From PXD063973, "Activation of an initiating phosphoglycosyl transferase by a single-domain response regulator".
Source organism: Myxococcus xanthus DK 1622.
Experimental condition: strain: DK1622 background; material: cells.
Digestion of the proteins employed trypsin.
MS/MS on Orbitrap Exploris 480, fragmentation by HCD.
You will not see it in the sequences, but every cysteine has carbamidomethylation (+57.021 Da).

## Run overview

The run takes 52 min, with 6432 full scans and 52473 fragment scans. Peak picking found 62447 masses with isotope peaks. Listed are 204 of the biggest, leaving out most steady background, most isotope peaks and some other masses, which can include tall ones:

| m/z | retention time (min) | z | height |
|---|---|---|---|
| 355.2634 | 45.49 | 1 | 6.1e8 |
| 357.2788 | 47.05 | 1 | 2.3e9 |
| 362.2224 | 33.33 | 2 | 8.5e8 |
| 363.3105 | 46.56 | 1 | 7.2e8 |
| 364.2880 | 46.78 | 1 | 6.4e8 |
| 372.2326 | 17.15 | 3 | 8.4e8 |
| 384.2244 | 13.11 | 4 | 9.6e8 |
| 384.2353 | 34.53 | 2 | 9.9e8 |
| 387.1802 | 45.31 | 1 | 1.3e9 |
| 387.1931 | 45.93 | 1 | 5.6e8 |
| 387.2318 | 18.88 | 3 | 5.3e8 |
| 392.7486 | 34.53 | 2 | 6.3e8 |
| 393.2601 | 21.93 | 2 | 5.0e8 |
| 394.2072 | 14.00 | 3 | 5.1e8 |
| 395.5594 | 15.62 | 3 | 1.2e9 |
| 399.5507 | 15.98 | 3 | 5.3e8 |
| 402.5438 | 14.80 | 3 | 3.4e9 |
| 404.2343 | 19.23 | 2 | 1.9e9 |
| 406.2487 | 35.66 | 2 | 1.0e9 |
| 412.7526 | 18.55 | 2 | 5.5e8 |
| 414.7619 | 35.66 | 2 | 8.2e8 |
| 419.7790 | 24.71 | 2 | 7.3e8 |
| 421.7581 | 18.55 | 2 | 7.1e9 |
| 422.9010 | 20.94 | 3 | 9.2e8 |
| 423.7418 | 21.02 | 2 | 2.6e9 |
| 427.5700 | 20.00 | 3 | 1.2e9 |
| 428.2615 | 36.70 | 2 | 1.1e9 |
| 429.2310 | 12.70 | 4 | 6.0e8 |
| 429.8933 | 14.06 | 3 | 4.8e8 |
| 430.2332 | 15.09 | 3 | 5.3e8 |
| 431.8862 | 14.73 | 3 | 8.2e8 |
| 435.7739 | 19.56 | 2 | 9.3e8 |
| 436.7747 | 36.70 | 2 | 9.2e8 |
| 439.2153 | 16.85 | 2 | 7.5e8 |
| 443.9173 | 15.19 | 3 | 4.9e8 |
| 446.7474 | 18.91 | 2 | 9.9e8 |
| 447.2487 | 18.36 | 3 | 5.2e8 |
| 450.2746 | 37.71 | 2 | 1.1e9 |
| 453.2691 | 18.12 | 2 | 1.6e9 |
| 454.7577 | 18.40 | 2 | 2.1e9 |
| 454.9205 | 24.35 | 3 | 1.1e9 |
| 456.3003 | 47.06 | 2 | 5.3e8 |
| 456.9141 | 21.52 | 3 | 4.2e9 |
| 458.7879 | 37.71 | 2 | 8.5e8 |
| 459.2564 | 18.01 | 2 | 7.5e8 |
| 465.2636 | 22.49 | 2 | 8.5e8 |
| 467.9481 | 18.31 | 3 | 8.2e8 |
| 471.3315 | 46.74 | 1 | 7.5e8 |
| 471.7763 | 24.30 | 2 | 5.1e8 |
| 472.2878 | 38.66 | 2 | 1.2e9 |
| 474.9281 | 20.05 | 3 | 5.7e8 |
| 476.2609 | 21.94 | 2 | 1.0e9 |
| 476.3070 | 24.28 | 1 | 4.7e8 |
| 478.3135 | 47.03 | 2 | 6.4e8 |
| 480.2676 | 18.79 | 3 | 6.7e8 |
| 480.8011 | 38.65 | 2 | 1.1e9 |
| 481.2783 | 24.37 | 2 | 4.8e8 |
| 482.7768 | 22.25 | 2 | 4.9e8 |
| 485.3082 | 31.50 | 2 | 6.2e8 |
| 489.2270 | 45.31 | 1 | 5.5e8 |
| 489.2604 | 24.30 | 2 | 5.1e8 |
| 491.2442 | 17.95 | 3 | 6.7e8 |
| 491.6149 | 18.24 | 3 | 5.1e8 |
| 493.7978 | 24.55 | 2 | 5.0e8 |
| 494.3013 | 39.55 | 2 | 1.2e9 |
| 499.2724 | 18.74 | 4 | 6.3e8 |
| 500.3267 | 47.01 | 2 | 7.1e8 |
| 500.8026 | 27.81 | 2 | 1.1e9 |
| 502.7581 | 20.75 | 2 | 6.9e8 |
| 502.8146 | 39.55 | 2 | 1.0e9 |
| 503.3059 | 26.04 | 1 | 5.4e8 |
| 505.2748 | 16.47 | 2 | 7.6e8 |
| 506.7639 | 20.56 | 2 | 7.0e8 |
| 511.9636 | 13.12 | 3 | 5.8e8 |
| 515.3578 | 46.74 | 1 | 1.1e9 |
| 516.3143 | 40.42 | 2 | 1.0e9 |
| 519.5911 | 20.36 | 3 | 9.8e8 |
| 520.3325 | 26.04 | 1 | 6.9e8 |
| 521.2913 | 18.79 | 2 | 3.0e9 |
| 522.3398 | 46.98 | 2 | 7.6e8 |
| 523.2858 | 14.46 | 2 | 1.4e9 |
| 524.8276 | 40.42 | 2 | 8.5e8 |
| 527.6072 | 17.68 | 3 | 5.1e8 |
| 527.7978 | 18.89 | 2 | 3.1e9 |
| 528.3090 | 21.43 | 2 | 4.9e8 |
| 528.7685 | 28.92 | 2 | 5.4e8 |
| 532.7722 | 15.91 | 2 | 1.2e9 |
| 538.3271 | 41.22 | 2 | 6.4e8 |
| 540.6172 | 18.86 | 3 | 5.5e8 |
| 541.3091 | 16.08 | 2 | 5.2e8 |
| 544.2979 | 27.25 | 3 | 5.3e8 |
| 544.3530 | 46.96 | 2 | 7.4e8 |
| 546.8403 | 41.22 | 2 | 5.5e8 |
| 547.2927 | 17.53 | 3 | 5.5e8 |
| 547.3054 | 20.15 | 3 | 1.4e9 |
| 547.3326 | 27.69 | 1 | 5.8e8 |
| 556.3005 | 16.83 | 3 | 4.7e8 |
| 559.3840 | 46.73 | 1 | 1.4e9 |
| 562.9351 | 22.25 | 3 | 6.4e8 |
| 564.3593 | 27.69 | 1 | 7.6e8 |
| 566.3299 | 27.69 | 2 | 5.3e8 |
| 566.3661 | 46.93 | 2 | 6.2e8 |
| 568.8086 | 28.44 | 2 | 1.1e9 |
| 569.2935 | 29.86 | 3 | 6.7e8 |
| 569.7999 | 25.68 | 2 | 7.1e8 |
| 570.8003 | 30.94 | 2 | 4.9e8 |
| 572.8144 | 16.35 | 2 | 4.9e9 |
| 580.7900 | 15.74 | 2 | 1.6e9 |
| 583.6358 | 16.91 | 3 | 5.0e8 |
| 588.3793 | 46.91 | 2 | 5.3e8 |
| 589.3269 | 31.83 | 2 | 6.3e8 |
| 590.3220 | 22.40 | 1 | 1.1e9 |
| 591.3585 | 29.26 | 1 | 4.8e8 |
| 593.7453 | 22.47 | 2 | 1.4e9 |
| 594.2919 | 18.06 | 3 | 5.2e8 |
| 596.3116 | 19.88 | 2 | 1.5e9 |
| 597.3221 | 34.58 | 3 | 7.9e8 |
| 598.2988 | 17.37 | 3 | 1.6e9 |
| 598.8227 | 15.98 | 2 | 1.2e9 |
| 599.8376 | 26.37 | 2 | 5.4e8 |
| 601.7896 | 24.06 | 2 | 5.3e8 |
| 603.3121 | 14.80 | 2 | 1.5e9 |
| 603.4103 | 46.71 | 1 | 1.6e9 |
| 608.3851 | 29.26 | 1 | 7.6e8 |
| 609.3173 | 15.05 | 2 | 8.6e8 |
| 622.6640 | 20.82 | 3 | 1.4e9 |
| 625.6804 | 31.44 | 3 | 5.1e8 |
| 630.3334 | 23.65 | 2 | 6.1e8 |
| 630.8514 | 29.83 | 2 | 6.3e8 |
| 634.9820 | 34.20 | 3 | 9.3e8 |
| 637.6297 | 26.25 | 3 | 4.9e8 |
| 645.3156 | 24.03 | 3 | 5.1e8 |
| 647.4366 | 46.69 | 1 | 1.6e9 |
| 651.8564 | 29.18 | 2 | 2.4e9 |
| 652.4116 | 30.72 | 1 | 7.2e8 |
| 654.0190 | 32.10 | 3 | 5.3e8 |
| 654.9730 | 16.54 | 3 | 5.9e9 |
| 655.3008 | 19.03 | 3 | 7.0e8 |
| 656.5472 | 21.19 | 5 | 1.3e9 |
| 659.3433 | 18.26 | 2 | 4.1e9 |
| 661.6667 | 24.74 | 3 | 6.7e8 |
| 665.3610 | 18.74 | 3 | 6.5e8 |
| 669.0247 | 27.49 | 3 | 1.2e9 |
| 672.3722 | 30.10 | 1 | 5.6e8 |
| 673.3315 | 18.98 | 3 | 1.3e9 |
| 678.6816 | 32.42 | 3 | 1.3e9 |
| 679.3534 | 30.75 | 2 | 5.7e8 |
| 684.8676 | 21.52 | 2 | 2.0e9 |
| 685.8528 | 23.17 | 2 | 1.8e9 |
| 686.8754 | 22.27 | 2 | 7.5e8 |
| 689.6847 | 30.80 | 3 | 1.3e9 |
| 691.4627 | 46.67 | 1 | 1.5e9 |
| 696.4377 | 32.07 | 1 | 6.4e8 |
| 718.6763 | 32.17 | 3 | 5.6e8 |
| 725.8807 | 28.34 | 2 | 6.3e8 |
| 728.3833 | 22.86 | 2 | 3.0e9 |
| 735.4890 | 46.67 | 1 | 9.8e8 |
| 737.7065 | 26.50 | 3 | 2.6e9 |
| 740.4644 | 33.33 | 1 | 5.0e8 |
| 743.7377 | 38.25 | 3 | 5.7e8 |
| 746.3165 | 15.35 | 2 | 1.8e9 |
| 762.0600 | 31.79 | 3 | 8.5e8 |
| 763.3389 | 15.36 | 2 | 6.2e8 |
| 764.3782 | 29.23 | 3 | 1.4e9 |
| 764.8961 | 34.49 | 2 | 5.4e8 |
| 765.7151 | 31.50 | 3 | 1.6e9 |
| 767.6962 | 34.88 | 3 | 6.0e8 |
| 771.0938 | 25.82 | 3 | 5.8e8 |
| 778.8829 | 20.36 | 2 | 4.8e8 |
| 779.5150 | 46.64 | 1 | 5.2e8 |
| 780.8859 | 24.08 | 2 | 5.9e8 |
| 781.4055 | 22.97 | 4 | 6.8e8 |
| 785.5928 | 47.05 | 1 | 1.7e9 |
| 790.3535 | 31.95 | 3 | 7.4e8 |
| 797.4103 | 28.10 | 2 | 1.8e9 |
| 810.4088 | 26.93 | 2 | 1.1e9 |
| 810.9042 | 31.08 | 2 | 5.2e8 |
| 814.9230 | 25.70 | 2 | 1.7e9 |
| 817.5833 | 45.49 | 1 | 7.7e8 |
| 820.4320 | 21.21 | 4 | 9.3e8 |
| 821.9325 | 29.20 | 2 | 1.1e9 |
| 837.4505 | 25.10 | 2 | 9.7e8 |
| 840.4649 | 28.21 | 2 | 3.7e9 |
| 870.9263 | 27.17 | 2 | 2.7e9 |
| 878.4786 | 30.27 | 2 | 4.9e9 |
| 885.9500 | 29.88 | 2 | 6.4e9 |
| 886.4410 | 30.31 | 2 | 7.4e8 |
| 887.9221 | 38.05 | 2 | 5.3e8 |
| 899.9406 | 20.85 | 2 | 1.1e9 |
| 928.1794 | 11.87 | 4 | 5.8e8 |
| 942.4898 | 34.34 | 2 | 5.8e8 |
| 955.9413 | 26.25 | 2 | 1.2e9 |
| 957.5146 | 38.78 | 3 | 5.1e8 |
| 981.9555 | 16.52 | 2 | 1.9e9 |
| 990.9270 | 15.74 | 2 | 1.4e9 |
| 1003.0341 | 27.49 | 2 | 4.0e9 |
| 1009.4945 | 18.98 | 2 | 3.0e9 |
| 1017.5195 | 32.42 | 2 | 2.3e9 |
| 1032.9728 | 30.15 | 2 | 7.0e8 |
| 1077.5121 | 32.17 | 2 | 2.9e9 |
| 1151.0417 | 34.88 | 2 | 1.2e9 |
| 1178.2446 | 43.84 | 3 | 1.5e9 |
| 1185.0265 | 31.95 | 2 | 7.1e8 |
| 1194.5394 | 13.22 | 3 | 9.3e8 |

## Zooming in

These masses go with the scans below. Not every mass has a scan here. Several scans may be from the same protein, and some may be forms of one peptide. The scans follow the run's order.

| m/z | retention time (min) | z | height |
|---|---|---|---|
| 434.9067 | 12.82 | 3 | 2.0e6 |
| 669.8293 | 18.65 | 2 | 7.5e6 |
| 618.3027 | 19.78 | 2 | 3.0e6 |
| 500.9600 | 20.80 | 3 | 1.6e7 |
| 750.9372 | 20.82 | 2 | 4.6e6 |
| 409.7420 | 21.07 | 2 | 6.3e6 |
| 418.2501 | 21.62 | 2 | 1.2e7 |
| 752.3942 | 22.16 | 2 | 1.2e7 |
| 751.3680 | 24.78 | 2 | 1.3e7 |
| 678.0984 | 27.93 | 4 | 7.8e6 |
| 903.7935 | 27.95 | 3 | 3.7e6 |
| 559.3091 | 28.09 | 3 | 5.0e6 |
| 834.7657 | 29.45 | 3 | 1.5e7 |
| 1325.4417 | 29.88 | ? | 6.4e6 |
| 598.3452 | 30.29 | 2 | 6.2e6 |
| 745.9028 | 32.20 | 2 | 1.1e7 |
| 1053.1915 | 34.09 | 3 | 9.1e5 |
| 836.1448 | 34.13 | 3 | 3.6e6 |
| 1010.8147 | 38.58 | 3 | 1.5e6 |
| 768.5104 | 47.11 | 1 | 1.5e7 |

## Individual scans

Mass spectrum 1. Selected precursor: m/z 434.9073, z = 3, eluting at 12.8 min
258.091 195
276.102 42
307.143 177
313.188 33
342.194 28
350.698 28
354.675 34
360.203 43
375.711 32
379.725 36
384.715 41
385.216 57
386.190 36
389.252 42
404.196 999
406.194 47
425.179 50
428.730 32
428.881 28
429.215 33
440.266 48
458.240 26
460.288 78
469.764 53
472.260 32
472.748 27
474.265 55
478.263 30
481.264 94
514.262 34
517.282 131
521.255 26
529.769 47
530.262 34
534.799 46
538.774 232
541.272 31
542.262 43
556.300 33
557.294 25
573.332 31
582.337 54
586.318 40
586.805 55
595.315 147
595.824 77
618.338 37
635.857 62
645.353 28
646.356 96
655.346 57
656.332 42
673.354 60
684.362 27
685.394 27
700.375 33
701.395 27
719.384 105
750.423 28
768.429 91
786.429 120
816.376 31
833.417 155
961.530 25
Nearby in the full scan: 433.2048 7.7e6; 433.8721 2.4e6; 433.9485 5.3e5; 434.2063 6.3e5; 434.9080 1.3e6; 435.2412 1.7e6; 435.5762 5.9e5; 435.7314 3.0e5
Interpretation: IIDKNTTIPCK (near certain)
Marked peaks: 258.091 = int. PC; 307.143 = y2; 384.715 = b7-18^2+; 404.196 = y3; 472.260 = y8-18^2+; 472.748 = y8-17^2+; 481.264 = y8^2+; 517.282 = y4; 529.769 = y9-18^2+; 530.262 = y9-17^2+; 538.774 = y9^2+; 586.318 = y10-18^2+; 586.805 = y10-17^2+; 595.315 = y10^2+; 618.338 = y5; 685.394 = b6; 719.384 = y6; 768.429 = b7-18; 786.429 = b7; 816.376 = y7-17; 833.417 = y7; 961.530 = y8
Probably mixed in: HDTAMTGEATLR, charge 3, m/z 434.88; its peaks: 389.252 = y3; 425.179 = b4; 460.288 = y4; 646.356 = y6

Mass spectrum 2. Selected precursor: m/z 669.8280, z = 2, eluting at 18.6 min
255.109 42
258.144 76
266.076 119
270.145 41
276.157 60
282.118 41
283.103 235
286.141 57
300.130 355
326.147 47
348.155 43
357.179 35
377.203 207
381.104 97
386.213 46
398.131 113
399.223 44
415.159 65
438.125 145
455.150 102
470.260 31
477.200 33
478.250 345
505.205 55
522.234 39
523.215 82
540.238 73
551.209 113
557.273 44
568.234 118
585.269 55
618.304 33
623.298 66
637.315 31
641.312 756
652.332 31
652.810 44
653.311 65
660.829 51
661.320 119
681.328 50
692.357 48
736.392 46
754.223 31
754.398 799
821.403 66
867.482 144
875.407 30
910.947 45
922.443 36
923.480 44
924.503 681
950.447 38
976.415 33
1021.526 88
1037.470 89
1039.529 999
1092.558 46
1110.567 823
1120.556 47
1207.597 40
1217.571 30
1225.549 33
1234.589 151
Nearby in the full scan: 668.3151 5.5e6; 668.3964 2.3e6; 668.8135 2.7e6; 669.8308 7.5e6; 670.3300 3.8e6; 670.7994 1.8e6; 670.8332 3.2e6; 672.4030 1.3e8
Interpretation: NNADGLIYTTEK (near certain)
Marked peaks: 258.144 = y2-18; 276.157 = y2; 282.118 = b3-18; 283.103 = b3-17; 286.141 = int. DGL; 300.130 = b3; 357.179 = int. ADGL; 377.203 = y3; 398.131 = b4-17; 399.223 = int. DGLI; 415.159 = b4; 455.150 = b5-17; 478.250 = y4; 568.234 = b6-17; 623.298 = y5-18; 641.312 = y5; 660.829 = prec-18^2+; 661.320 = prec-17^2+; 736.392 = y6-18; 754.398 = y6; 867.482 = y7; 924.503 = y8; 1021.526 = y9-18; 1039.529 = y9; 1092.558 = y10-18; 1110.567 = y10

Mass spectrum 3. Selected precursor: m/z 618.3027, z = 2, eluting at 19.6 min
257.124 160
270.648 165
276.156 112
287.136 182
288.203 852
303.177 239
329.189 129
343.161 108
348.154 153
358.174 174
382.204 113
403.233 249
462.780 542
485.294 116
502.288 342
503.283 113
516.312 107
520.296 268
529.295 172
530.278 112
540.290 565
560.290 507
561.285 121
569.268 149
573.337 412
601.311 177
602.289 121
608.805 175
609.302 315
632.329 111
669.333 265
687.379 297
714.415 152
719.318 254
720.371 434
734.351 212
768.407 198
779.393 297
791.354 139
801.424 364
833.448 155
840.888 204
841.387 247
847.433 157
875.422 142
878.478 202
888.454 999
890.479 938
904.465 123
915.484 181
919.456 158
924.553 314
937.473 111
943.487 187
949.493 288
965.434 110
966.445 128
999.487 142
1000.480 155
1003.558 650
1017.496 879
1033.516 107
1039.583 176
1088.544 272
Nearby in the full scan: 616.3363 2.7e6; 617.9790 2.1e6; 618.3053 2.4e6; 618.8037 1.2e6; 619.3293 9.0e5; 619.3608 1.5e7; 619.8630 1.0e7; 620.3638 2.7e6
Interpretation: FAESNNGLDLR (near certain)
Marked peaks: 288.203 = y2; 348.154 = b3; 403.233 = y3; 516.312 = y4; 573.337 = y5; 609.302 = prec-18^2+; 687.379 = y6; 801.424 = y7; 888.454 = y8; 999.487 = y9-18; 1000.480 = y9-17; 1017.496 = y9; 1088.544 = y10
Probably mixed in: ASQAVFDAAVEK, charge 2, m/z 618.32; its peaks: 276.156 = y2; 287.136 = b3; 358.174 = b4; 632.329 = y6; 779.393 = y7

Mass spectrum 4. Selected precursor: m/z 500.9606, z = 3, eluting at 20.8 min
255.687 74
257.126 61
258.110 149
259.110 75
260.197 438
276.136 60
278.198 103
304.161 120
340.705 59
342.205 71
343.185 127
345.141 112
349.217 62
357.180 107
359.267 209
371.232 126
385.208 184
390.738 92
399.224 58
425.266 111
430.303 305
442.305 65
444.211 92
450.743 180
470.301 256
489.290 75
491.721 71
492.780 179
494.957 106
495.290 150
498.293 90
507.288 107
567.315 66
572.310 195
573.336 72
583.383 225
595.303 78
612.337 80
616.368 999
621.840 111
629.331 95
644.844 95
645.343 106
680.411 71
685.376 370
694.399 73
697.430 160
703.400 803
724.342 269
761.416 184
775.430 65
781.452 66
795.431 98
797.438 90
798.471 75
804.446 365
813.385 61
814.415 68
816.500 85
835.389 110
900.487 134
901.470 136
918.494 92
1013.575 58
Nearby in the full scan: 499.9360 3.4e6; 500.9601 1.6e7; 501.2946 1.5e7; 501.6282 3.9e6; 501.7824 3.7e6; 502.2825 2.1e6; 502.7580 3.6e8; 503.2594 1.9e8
Interpretation: LKEVLNTSDAAVLK (near certain)
Marked peaks: 258.110 = int. DAA; 260.197 = y2; 340.705 = b6-17^2+; 342.205 = int. EVL; 345.141 = int. SDAA; 349.217 = b6^2+; 357.180 = int. DAAV; 359.267 = y3; 371.232 = b3; 390.738 = b7-18^2+; 430.303 = y4; 442.305 = a4; 450.743 = y9-18^2+; 470.301 = b4; 494.957 = prec-18^3+; 495.290 = prec-17^3+; 507.288 = y10-18^2+; 583.383 = b5; 612.337 = b12-18^2+; 616.368 = y6; 621.840 = y12-17^2+; 680.411 = b6-17; 694.399 = y13^2+; 697.430 = b6; 703.400 = y7; 781.452 = b7-17; 798.471 = b7; 804.446 = y8; 900.487 = y9-18; 901.470 = y9-17; 918.494 = y9; 1013.575 = y10-18

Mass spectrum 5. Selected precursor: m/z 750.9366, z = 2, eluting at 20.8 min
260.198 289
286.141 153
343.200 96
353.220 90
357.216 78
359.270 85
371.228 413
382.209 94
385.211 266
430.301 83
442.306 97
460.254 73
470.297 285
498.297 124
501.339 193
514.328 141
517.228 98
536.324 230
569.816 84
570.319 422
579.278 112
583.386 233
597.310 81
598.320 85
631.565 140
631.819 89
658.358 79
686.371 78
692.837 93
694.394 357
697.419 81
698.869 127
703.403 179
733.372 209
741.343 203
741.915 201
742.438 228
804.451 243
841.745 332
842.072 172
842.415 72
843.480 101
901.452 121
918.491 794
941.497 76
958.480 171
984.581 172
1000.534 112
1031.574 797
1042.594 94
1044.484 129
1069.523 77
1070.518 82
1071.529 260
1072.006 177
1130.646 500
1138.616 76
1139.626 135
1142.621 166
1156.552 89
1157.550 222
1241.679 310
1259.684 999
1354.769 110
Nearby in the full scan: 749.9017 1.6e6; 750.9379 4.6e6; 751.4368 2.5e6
The same neutral mass as scan 4, at another charge and at about the same time. The peaks in common include that scan's b6, y2, y3, y4, y7, y8, y9 and y13^2+.
Interpretation: LKEVLNTSDAAVLK (near certain)
Marked peaks: 260.198 = y2; 343.200 = y7-18^2+; 353.220 = b3-18; 357.216 = int. KEV; 359.270 = y3; 371.228 = b3; 430.301 = y4; 442.306 = a4; 470.297 = b4; 501.339 = y5; 583.386 = b5; 686.371 = y7-17; 694.394 = y13^2+; 697.419 = b6; 703.403 = y7; 804.451 = y8; 901.452 = y9-17; 918.491 = y9; 1000.534 = b9; 1031.574 = y10; 1130.646 = y11; 1142.621 = b11; 1241.679 = b12; 1259.684 = y12; 1354.769 = b13

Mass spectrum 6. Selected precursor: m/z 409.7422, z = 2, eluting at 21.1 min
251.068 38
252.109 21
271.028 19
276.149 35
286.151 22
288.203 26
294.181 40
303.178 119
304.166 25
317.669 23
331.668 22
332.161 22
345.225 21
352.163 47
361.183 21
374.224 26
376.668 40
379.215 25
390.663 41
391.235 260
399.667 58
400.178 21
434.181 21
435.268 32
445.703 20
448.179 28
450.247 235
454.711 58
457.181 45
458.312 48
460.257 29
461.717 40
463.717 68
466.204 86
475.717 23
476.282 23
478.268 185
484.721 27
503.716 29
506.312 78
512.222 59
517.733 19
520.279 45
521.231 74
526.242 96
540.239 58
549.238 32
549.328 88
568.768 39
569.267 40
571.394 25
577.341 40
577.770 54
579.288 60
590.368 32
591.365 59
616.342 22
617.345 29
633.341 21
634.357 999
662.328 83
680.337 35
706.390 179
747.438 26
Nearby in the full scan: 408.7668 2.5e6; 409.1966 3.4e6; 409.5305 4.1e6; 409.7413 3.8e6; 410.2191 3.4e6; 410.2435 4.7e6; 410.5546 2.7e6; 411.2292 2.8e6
Interpretation: AIGVSPFK (near certain)
Marked peaks: 294.181 = y2; 332.161 = int. SPF; 374.224 = y7^2+; 391.235 = y3; 460.257 = y4-18; 478.268 = y4; 577.341 = y5; 616.342 = y6-18; 634.357 = y6; 747.438 = y7

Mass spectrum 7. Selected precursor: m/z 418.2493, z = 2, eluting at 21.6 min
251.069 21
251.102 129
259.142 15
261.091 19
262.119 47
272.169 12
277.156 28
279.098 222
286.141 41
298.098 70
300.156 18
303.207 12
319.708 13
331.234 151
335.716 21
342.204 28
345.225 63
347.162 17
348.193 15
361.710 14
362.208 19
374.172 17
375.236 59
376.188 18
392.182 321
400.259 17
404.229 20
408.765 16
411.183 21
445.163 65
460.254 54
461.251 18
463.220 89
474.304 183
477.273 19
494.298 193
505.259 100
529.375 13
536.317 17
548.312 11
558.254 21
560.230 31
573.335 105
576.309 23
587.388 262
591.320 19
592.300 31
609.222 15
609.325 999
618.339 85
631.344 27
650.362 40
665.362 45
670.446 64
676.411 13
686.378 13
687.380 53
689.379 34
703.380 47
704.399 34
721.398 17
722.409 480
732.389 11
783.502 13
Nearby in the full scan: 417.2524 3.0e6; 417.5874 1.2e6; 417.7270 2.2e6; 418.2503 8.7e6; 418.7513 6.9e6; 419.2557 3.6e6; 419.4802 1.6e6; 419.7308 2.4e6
Interpretation: LIDYLAK (near certain)
Marked peaks: 251.102 = int. DY-28; 277.156 = int. YL; 279.098 = int. DY; 331.234 = y3; 342.204 = b3; 348.193 = int. YLA; 361.710 = y6^2+; 392.182 = int. IDY; 463.220 = int. DYLA; 477.273 = y4-17; 494.298 = y4; 505.259 = b4; 591.320 = y5-18; 592.300 = y5-17; 609.325 = y5; 618.339 = b5; 689.379 = b6; 704.399 = y6-18; 722.409 = y6

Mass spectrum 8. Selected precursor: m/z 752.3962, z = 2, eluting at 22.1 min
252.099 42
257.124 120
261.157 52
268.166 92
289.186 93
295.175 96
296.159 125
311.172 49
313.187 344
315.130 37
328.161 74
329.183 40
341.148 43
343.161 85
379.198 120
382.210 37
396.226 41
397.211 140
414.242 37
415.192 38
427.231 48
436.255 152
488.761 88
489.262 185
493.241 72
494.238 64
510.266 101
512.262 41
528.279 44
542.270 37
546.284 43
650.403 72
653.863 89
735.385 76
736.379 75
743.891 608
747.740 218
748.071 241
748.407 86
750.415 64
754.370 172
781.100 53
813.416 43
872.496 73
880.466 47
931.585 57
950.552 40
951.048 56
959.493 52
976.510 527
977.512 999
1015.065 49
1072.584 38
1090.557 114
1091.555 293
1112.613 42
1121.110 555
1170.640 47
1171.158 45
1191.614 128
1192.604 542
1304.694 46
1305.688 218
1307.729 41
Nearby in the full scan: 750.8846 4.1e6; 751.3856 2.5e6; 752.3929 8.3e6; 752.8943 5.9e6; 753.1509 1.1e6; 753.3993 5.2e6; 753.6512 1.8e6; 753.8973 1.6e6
Interpretation: QAITNPENTVFAAK (near certain)
Marked peaks: 289.186 = y3; 295.175 = b3-18; 296.159 = b3-17; 311.172 = int. ITN-18; 313.187 = b3; 329.183 = int. ITN; 341.148 = int. NPE; 396.226 = b4-18; 397.211 = b4-17; 414.242 = b4; 436.255 = y4; 488.761 = y9^2+; 510.266 = b5-18; 528.279 = b5; 743.891 = prec-17^2+; 750.415 = y7; 754.370 = b7; 959.493 = y9-17; 976.510 = y9; 1090.557 = y10; 1191.614 = y11; 1304.694 = y12

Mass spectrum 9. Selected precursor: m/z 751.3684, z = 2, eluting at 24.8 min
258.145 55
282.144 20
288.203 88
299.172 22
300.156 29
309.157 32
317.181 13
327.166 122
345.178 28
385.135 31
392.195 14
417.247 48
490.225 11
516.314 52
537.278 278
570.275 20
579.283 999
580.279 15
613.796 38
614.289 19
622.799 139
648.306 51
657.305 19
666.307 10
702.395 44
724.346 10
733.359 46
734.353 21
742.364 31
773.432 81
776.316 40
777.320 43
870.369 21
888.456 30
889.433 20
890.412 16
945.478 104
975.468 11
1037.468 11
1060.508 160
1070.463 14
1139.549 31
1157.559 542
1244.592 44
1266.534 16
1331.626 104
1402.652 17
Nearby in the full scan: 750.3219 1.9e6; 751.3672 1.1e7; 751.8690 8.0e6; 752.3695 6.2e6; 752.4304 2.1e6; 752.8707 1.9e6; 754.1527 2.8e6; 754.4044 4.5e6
Interpretation: VASSPN(deam)GDAWVEIR (near certain)
Marked peaks: 258.145 = b3; 288.203 = y2; 317.181 = a4; 327.166 = b4-18; 345.178 = b4; 385.135 = int. PN(deam)GD; 417.247 = y3; 516.314 = y4; 570.275 = y10-18^2+; 579.283 = y10^2+; 613.796 = y11-18^2+; 622.799 = y11^2+; 657.305 = y12-18^2+; 702.395 = y5; 742.364 = prec-18^2+; 773.432 = y6; 888.456 = y7; 945.478 = y8; 1060.508 = y9; 1139.549 = y10-18; 1157.559 = y10; 1244.592 = y11; 1331.626 = y12; 1402.652 = y13

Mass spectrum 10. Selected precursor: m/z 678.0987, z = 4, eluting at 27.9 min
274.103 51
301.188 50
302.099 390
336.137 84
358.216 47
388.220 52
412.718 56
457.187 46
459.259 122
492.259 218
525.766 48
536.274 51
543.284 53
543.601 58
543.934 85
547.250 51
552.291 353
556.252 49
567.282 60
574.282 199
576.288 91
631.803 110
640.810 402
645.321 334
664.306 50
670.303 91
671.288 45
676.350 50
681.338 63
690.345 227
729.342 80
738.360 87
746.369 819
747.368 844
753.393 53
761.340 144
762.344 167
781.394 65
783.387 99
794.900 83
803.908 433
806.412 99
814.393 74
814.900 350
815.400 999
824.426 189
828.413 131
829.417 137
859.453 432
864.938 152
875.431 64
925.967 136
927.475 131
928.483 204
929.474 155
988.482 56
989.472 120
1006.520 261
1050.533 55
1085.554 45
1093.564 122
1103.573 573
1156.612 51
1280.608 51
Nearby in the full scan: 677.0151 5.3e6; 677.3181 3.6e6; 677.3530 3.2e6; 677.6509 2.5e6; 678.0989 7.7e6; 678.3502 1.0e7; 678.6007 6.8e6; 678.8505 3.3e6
Interpretation: AKHELSSAPETEVNLPFITADASGPK (near certain)
Marked peaks: 274.103 = int. DAS; 301.188 = y3; 358.216 = int. LPF; 388.220 = y4; 412.718 = b8^2+; 459.259 = y5; 525.766 = b10^2+; 536.274 = b15^3+; 543.284 = y11-18^2+; 552.291 = y11^2+; 567.282 = b11-18^2+; 574.282 = y6; 576.288 = b11^2+; 631.803 = b12-18^2+; 640.810 = b12^2+; 645.321 = y7; 670.303 = int. PETEVN; 681.338 = b13-18^2+; 690.345 = b13^2+; 729.342 = y8-17; 738.360 = b14-18^2+; 746.369 = y8; 747.368 = b14^2+; 753.393 = b7; 794.900 = b15-18^2+; 803.908 = b15^2+; 806.412 = b8-18; 824.426 = b8; 859.453 = y9; 925.967 = b17^2+; 1006.520 = y10; 1050.533 = b10; 1085.554 = y11-18; 1103.573 = y11; 1280.608 = b12

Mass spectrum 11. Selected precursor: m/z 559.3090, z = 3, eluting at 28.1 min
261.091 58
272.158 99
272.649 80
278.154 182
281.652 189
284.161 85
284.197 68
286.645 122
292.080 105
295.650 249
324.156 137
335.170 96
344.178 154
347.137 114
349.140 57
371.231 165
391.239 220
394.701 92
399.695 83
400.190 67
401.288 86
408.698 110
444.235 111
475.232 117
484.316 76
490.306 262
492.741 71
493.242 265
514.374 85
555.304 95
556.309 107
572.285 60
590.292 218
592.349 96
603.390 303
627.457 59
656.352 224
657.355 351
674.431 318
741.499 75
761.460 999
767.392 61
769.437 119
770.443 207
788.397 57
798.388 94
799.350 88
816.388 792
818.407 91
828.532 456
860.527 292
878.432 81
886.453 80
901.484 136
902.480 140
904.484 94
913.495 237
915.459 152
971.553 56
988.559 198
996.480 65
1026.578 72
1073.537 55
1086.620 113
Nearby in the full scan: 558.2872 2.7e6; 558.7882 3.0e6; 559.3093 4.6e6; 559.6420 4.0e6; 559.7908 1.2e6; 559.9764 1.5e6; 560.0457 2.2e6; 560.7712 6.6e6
Interpretation: GKGYSPPEVSAIVLMK (near certain)
Marked peaks: 278.154 = y2; 284.197 = int. AIV; 286.645 = b6-18^2+; 295.650 = b6^2+; 324.156 = int. PPE; 335.170 = b7-18^2+; 344.178 = b7^2+; 371.231 = int. VSAI; 391.239 = y3; 399.695 = b8-18^2+; 408.698 = b8^2+; 475.232 = b5-18; 490.306 = y4; 492.741 = b10-18^2+; 493.242 = b5; 572.285 = b6-18; 590.292 = b6; 603.390 = y5; 674.431 = y6; 761.460 = y7; 788.397 = a8; 816.388 = b8; 860.527 = y8; 915.459 = b9; 971.553 = y9-18; 1073.537 = b11; 1086.620 = y10

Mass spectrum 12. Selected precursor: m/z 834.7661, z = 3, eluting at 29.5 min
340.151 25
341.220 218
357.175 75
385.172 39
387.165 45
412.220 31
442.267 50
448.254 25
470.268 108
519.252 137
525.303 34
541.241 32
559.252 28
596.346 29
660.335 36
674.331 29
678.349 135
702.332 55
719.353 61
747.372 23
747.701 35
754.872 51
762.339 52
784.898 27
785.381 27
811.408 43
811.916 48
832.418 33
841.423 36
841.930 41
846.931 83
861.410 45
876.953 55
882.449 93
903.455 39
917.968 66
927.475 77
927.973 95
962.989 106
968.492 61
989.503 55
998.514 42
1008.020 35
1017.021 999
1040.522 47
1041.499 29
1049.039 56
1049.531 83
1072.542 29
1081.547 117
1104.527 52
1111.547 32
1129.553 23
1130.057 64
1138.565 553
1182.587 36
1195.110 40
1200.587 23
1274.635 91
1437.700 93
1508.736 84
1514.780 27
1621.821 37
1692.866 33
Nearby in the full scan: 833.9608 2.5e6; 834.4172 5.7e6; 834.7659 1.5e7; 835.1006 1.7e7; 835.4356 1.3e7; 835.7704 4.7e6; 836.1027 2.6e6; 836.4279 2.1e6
Interpretation: IINEPTAAALAYGLDKVQDGGTER (near certain)
Marked peaks: 341.220 = b3; 357.175 = int. INE; 412.220 = int. PTAAA; 442.267 = a4; 470.268 = b4; 519.252 = y5; 525.303 = int. PTAAAL; 719.353 = y13^2+; 754.872 = y14^2+; 762.339 = y7; 811.408 = y15^2+; 811.916 = y15^2+ 13C; 846.931 = y16^2+; 861.410 = y8; 882.449 = y17^2+; 917.968 = y18^2+; 968.492 = y19^2+; 989.503 = y9; 1008.020 = y20-18^2+; 1017.021 = y20^2+; 1072.542 = y21-18^2+; 1081.547 = y21^2+; 1104.527 = y10; 1129.553 = y22-18^2+; 1130.057 = y22-17^2+; 1138.565 = y22^2+; 1195.110 = y23^2+; 1200.587 = y11-17; 1274.635 = y12; 1437.700 = y13; 1508.736 = y14; 1621.821 = y15; 1692.866 = y16
Probably mixed in: EFQTAATALESAVAAHAATPDATTR, charge 3, m/z 834.41; its peaks: 448.254 = y4; 660.335 = y6; 832.418 = y8; 903.455 = y9; 1111.547 = y11; 1182.587 = y12

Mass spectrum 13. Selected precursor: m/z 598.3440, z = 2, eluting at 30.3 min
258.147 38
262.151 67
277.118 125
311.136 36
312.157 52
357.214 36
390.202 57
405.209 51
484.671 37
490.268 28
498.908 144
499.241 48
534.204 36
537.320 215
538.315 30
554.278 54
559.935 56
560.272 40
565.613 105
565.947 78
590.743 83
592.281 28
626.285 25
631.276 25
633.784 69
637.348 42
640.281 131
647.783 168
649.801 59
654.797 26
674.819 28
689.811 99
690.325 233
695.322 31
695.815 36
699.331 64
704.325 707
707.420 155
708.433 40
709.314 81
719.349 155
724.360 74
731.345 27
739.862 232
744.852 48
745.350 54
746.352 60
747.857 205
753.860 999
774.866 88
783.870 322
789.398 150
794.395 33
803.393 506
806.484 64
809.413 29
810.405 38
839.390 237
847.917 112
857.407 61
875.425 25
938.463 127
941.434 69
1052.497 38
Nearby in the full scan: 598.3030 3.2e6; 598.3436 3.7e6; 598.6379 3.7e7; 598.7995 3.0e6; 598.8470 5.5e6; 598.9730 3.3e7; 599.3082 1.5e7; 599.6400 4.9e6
Interpretation: FELVGIPPAPR (very likely)
Marked peaks: 277.118 = b2; 390.202 = b3; 707.420 = y7; 806.484 = y8

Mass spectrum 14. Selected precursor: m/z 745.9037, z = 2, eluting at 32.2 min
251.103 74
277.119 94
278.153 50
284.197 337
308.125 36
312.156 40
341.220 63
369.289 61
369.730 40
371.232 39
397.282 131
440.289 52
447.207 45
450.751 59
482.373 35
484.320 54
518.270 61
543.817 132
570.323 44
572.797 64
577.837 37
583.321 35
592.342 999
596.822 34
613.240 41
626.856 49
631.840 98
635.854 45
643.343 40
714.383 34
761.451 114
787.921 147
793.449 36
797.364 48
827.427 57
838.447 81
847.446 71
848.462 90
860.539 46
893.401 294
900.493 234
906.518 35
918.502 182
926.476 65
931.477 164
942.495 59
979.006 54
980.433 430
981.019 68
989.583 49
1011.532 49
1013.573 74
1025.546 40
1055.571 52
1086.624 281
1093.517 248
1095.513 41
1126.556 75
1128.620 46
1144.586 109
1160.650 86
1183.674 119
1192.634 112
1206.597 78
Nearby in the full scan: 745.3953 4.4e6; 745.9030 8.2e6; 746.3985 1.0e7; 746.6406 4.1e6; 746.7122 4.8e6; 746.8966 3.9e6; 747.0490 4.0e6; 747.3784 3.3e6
Against scan 11, the neutral mass is about 185.11 Da lighter. The peaks in common include scan 11's y2, y7, y8 and y10. Moved by the same mass: scan 11's b5 to 308.125 (b3 here).
Interpretation: GYSPPEVSAIVLMK (very likely)
Marked peaks: 278.153 = y2; 284.197 = int. AIV; 308.125 = b3; 371.232 = int. VSAI; 397.282 = int. AIVL; 543.817 = y10^2+; 592.342 = y11^2+; 626.856 = y12-18^2+; 635.854 = y12^2+; 761.451 = y7; 860.539 = y8; 989.583 = y9; 1086.624 = y10; 1183.674 = y11
Probably mixed in: EFVGETPWVHLDIAGPASSPK, charge 3, m/z 746.38; its peaks: 277.119 = b2; 643.343 = y7; 714.383 = y8; 942.495 = y10; 1055.571 = y11; 1192.634 = y12

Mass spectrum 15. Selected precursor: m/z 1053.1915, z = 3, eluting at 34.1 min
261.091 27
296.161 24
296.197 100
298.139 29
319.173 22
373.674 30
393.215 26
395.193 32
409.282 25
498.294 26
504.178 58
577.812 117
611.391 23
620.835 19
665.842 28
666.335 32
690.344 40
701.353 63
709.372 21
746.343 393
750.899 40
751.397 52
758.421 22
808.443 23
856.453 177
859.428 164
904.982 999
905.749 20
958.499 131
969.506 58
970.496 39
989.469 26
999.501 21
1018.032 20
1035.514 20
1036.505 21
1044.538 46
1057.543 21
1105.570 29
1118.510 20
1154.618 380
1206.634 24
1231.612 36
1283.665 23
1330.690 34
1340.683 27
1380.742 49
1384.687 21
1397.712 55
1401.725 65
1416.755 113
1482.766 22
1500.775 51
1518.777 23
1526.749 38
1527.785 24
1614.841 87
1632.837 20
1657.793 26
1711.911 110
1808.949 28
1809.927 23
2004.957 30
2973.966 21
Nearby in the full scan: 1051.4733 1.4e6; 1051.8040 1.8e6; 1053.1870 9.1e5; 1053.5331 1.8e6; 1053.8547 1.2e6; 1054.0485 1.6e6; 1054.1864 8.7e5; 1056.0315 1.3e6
Interpretation: VIGIDLGTTNSCVAVMEGGEPVVIPNSEGSR (near certain)
Marked peaks: 296.197 = int. PVV; 319.173 = y3; 373.674 = y7^2+; 409.282 = int. PVVI; 498.294 = b5; 577.812 = y11^2+; 690.344 = y14-18^2+; 746.343 = y7; 859.428 = y8; 958.499 = y9; 1154.618 = y11; 1231.612 = b12; 1283.665 = y12; 1340.683 = y13; 1384.687 = b14-17; 1397.712 = y14; 1401.725 = b14; 1482.766 = b15-18; 1500.775 = b15; 1526.749 = y15; 1657.793 = y16
Probably mixed in: APEPPPTPLTFAEAQAELAR, charge 2, m/z 1053.54; its peaks: 298.139 = b3; 395.193 = b4; 758.421 = y7; 1105.570 = y10; 1416.755 = y13; 1711.911 = y16; 1808.949 = y17

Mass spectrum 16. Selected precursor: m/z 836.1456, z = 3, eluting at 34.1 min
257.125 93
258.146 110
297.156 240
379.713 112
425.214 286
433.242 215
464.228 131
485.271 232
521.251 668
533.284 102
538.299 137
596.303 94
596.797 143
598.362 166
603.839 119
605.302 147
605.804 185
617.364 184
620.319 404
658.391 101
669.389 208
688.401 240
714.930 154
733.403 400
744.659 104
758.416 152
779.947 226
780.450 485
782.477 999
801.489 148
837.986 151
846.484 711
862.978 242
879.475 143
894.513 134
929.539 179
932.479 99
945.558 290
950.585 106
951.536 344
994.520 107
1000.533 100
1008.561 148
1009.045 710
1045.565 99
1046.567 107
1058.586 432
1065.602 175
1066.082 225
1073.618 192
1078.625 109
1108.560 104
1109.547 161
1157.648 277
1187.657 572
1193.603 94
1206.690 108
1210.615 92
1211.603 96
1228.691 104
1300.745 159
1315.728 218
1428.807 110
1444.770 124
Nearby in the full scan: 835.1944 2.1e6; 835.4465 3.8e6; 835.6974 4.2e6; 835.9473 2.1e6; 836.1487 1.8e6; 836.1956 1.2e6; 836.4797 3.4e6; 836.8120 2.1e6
Interpretation: IALKDAGIPAQQINQVLLVGGMTR (near certain)
Marked peaks: 257.125 = int. QQ; 297.156 = int. PAQ; 425.214 = int. PAQQ; 464.228 = y4; 521.251 = y5; 538.299 = int. PAQQI; 603.839 = b12^2+; 620.319 = y6; 669.389 = b7; 733.403 = y7; 782.477 = b8; 846.484 = y8; 862.978 = y16^2+; 945.558 = y9; 1073.618 = y10; 1078.625 = b11; 1157.648 = b23-18^2+; 1187.657 = y11; 1206.690 = b12; 1300.745 = y12; 1428.807 = y13

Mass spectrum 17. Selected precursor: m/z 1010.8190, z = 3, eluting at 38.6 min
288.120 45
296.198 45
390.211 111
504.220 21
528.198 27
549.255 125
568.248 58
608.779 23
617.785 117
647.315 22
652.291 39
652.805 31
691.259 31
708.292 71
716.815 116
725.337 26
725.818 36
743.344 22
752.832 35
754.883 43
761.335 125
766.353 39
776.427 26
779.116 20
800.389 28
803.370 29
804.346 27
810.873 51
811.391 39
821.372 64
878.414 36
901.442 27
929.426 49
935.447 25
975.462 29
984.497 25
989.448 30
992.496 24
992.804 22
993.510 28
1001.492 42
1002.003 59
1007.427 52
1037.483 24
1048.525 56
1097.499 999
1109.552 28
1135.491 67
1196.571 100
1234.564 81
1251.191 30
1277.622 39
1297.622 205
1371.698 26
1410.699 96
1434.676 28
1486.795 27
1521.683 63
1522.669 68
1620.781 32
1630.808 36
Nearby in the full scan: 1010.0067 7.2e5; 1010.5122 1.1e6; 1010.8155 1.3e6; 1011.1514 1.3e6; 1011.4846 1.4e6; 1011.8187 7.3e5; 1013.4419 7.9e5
Interpretation: QTAEDYLGEQVSEAVITVPAYFNDSQR (near certain)
Marked peaks: 288.120 = int. SEA; 390.211 = y3; 528.198 = b5-17; 549.255 = y9^2+; 691.259 = b6-17; 708.292 = b6; 766.353 = y6; 803.370 = b7-18; 804.346 = b7-17; 821.372 = b7; 929.426 = y7; 1007.427 = b9; 1097.499 = y9; 1135.491 = b10; 1196.571 = y10; 1234.564 = b11; 1297.622 = y11; 1410.699 = y12; 1521.683 = b14

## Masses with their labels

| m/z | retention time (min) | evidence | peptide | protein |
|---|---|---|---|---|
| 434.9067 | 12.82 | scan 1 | IIDKNTTIPCK | dnaK |
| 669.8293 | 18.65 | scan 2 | NNADGLIYTTEK | dnaK |
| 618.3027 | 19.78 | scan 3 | FAESNNGLDLR | dnaK |
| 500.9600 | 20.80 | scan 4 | LKEVLNTSDAAVLK | dnaK |
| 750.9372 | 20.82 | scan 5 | LKEVLNTSDAAVLK | dnaK |
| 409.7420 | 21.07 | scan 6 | AIGVSPFK | dnaK |
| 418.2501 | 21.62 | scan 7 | LIDYLAK | dnaK |
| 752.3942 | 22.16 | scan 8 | QAITNPENTVFAAK | dnaK |
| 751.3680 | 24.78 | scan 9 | VASSPN(deam)GDAWVEIR | dnaK |
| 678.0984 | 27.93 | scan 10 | AKHELSSAPETEVNLPFITADASGPK | dnaK |
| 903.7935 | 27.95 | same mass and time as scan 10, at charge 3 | AKHELSSAPETEVNLPFITADASGPK | dnaK |
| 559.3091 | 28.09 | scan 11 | GKGYSPPEVSAIVLMK | dnaK |
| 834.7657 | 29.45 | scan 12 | IINEPTAAALAYGLDKVQDGGTER | dnaK |
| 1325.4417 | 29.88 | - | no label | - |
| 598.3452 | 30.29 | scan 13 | FELVGIPPAPR | dnaK |
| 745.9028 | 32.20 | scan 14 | GYSPPEVSAIVLMK | dnaK |
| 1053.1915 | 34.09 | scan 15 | VIGIDLGTTNSCVAVMEGGEPVVIPNSEGSR | dnaK |
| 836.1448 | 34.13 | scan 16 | IALKDAGIPAQQINQVLLVGGMTR | dnaK |
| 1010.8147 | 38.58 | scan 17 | QTAEDYLGEQVSEAVITVPAYFNDSQR | dnaK |
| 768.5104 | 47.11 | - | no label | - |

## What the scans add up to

- Scans 1, 2, 3, 4, 5, 6, 7, 8, 9, 10, 11, 12, 13, 14, 15, 16 and 17: 16 peptides of Chaperone protein DnaK (dnaK, P95334). These scans cover residues 4-34, 57-70, 85-122, 125-151, 168-191, 234-240, 242-252, 268-293, 321-344, 410-420, 456-466, 536-547 and 571-584 of its 607 residues.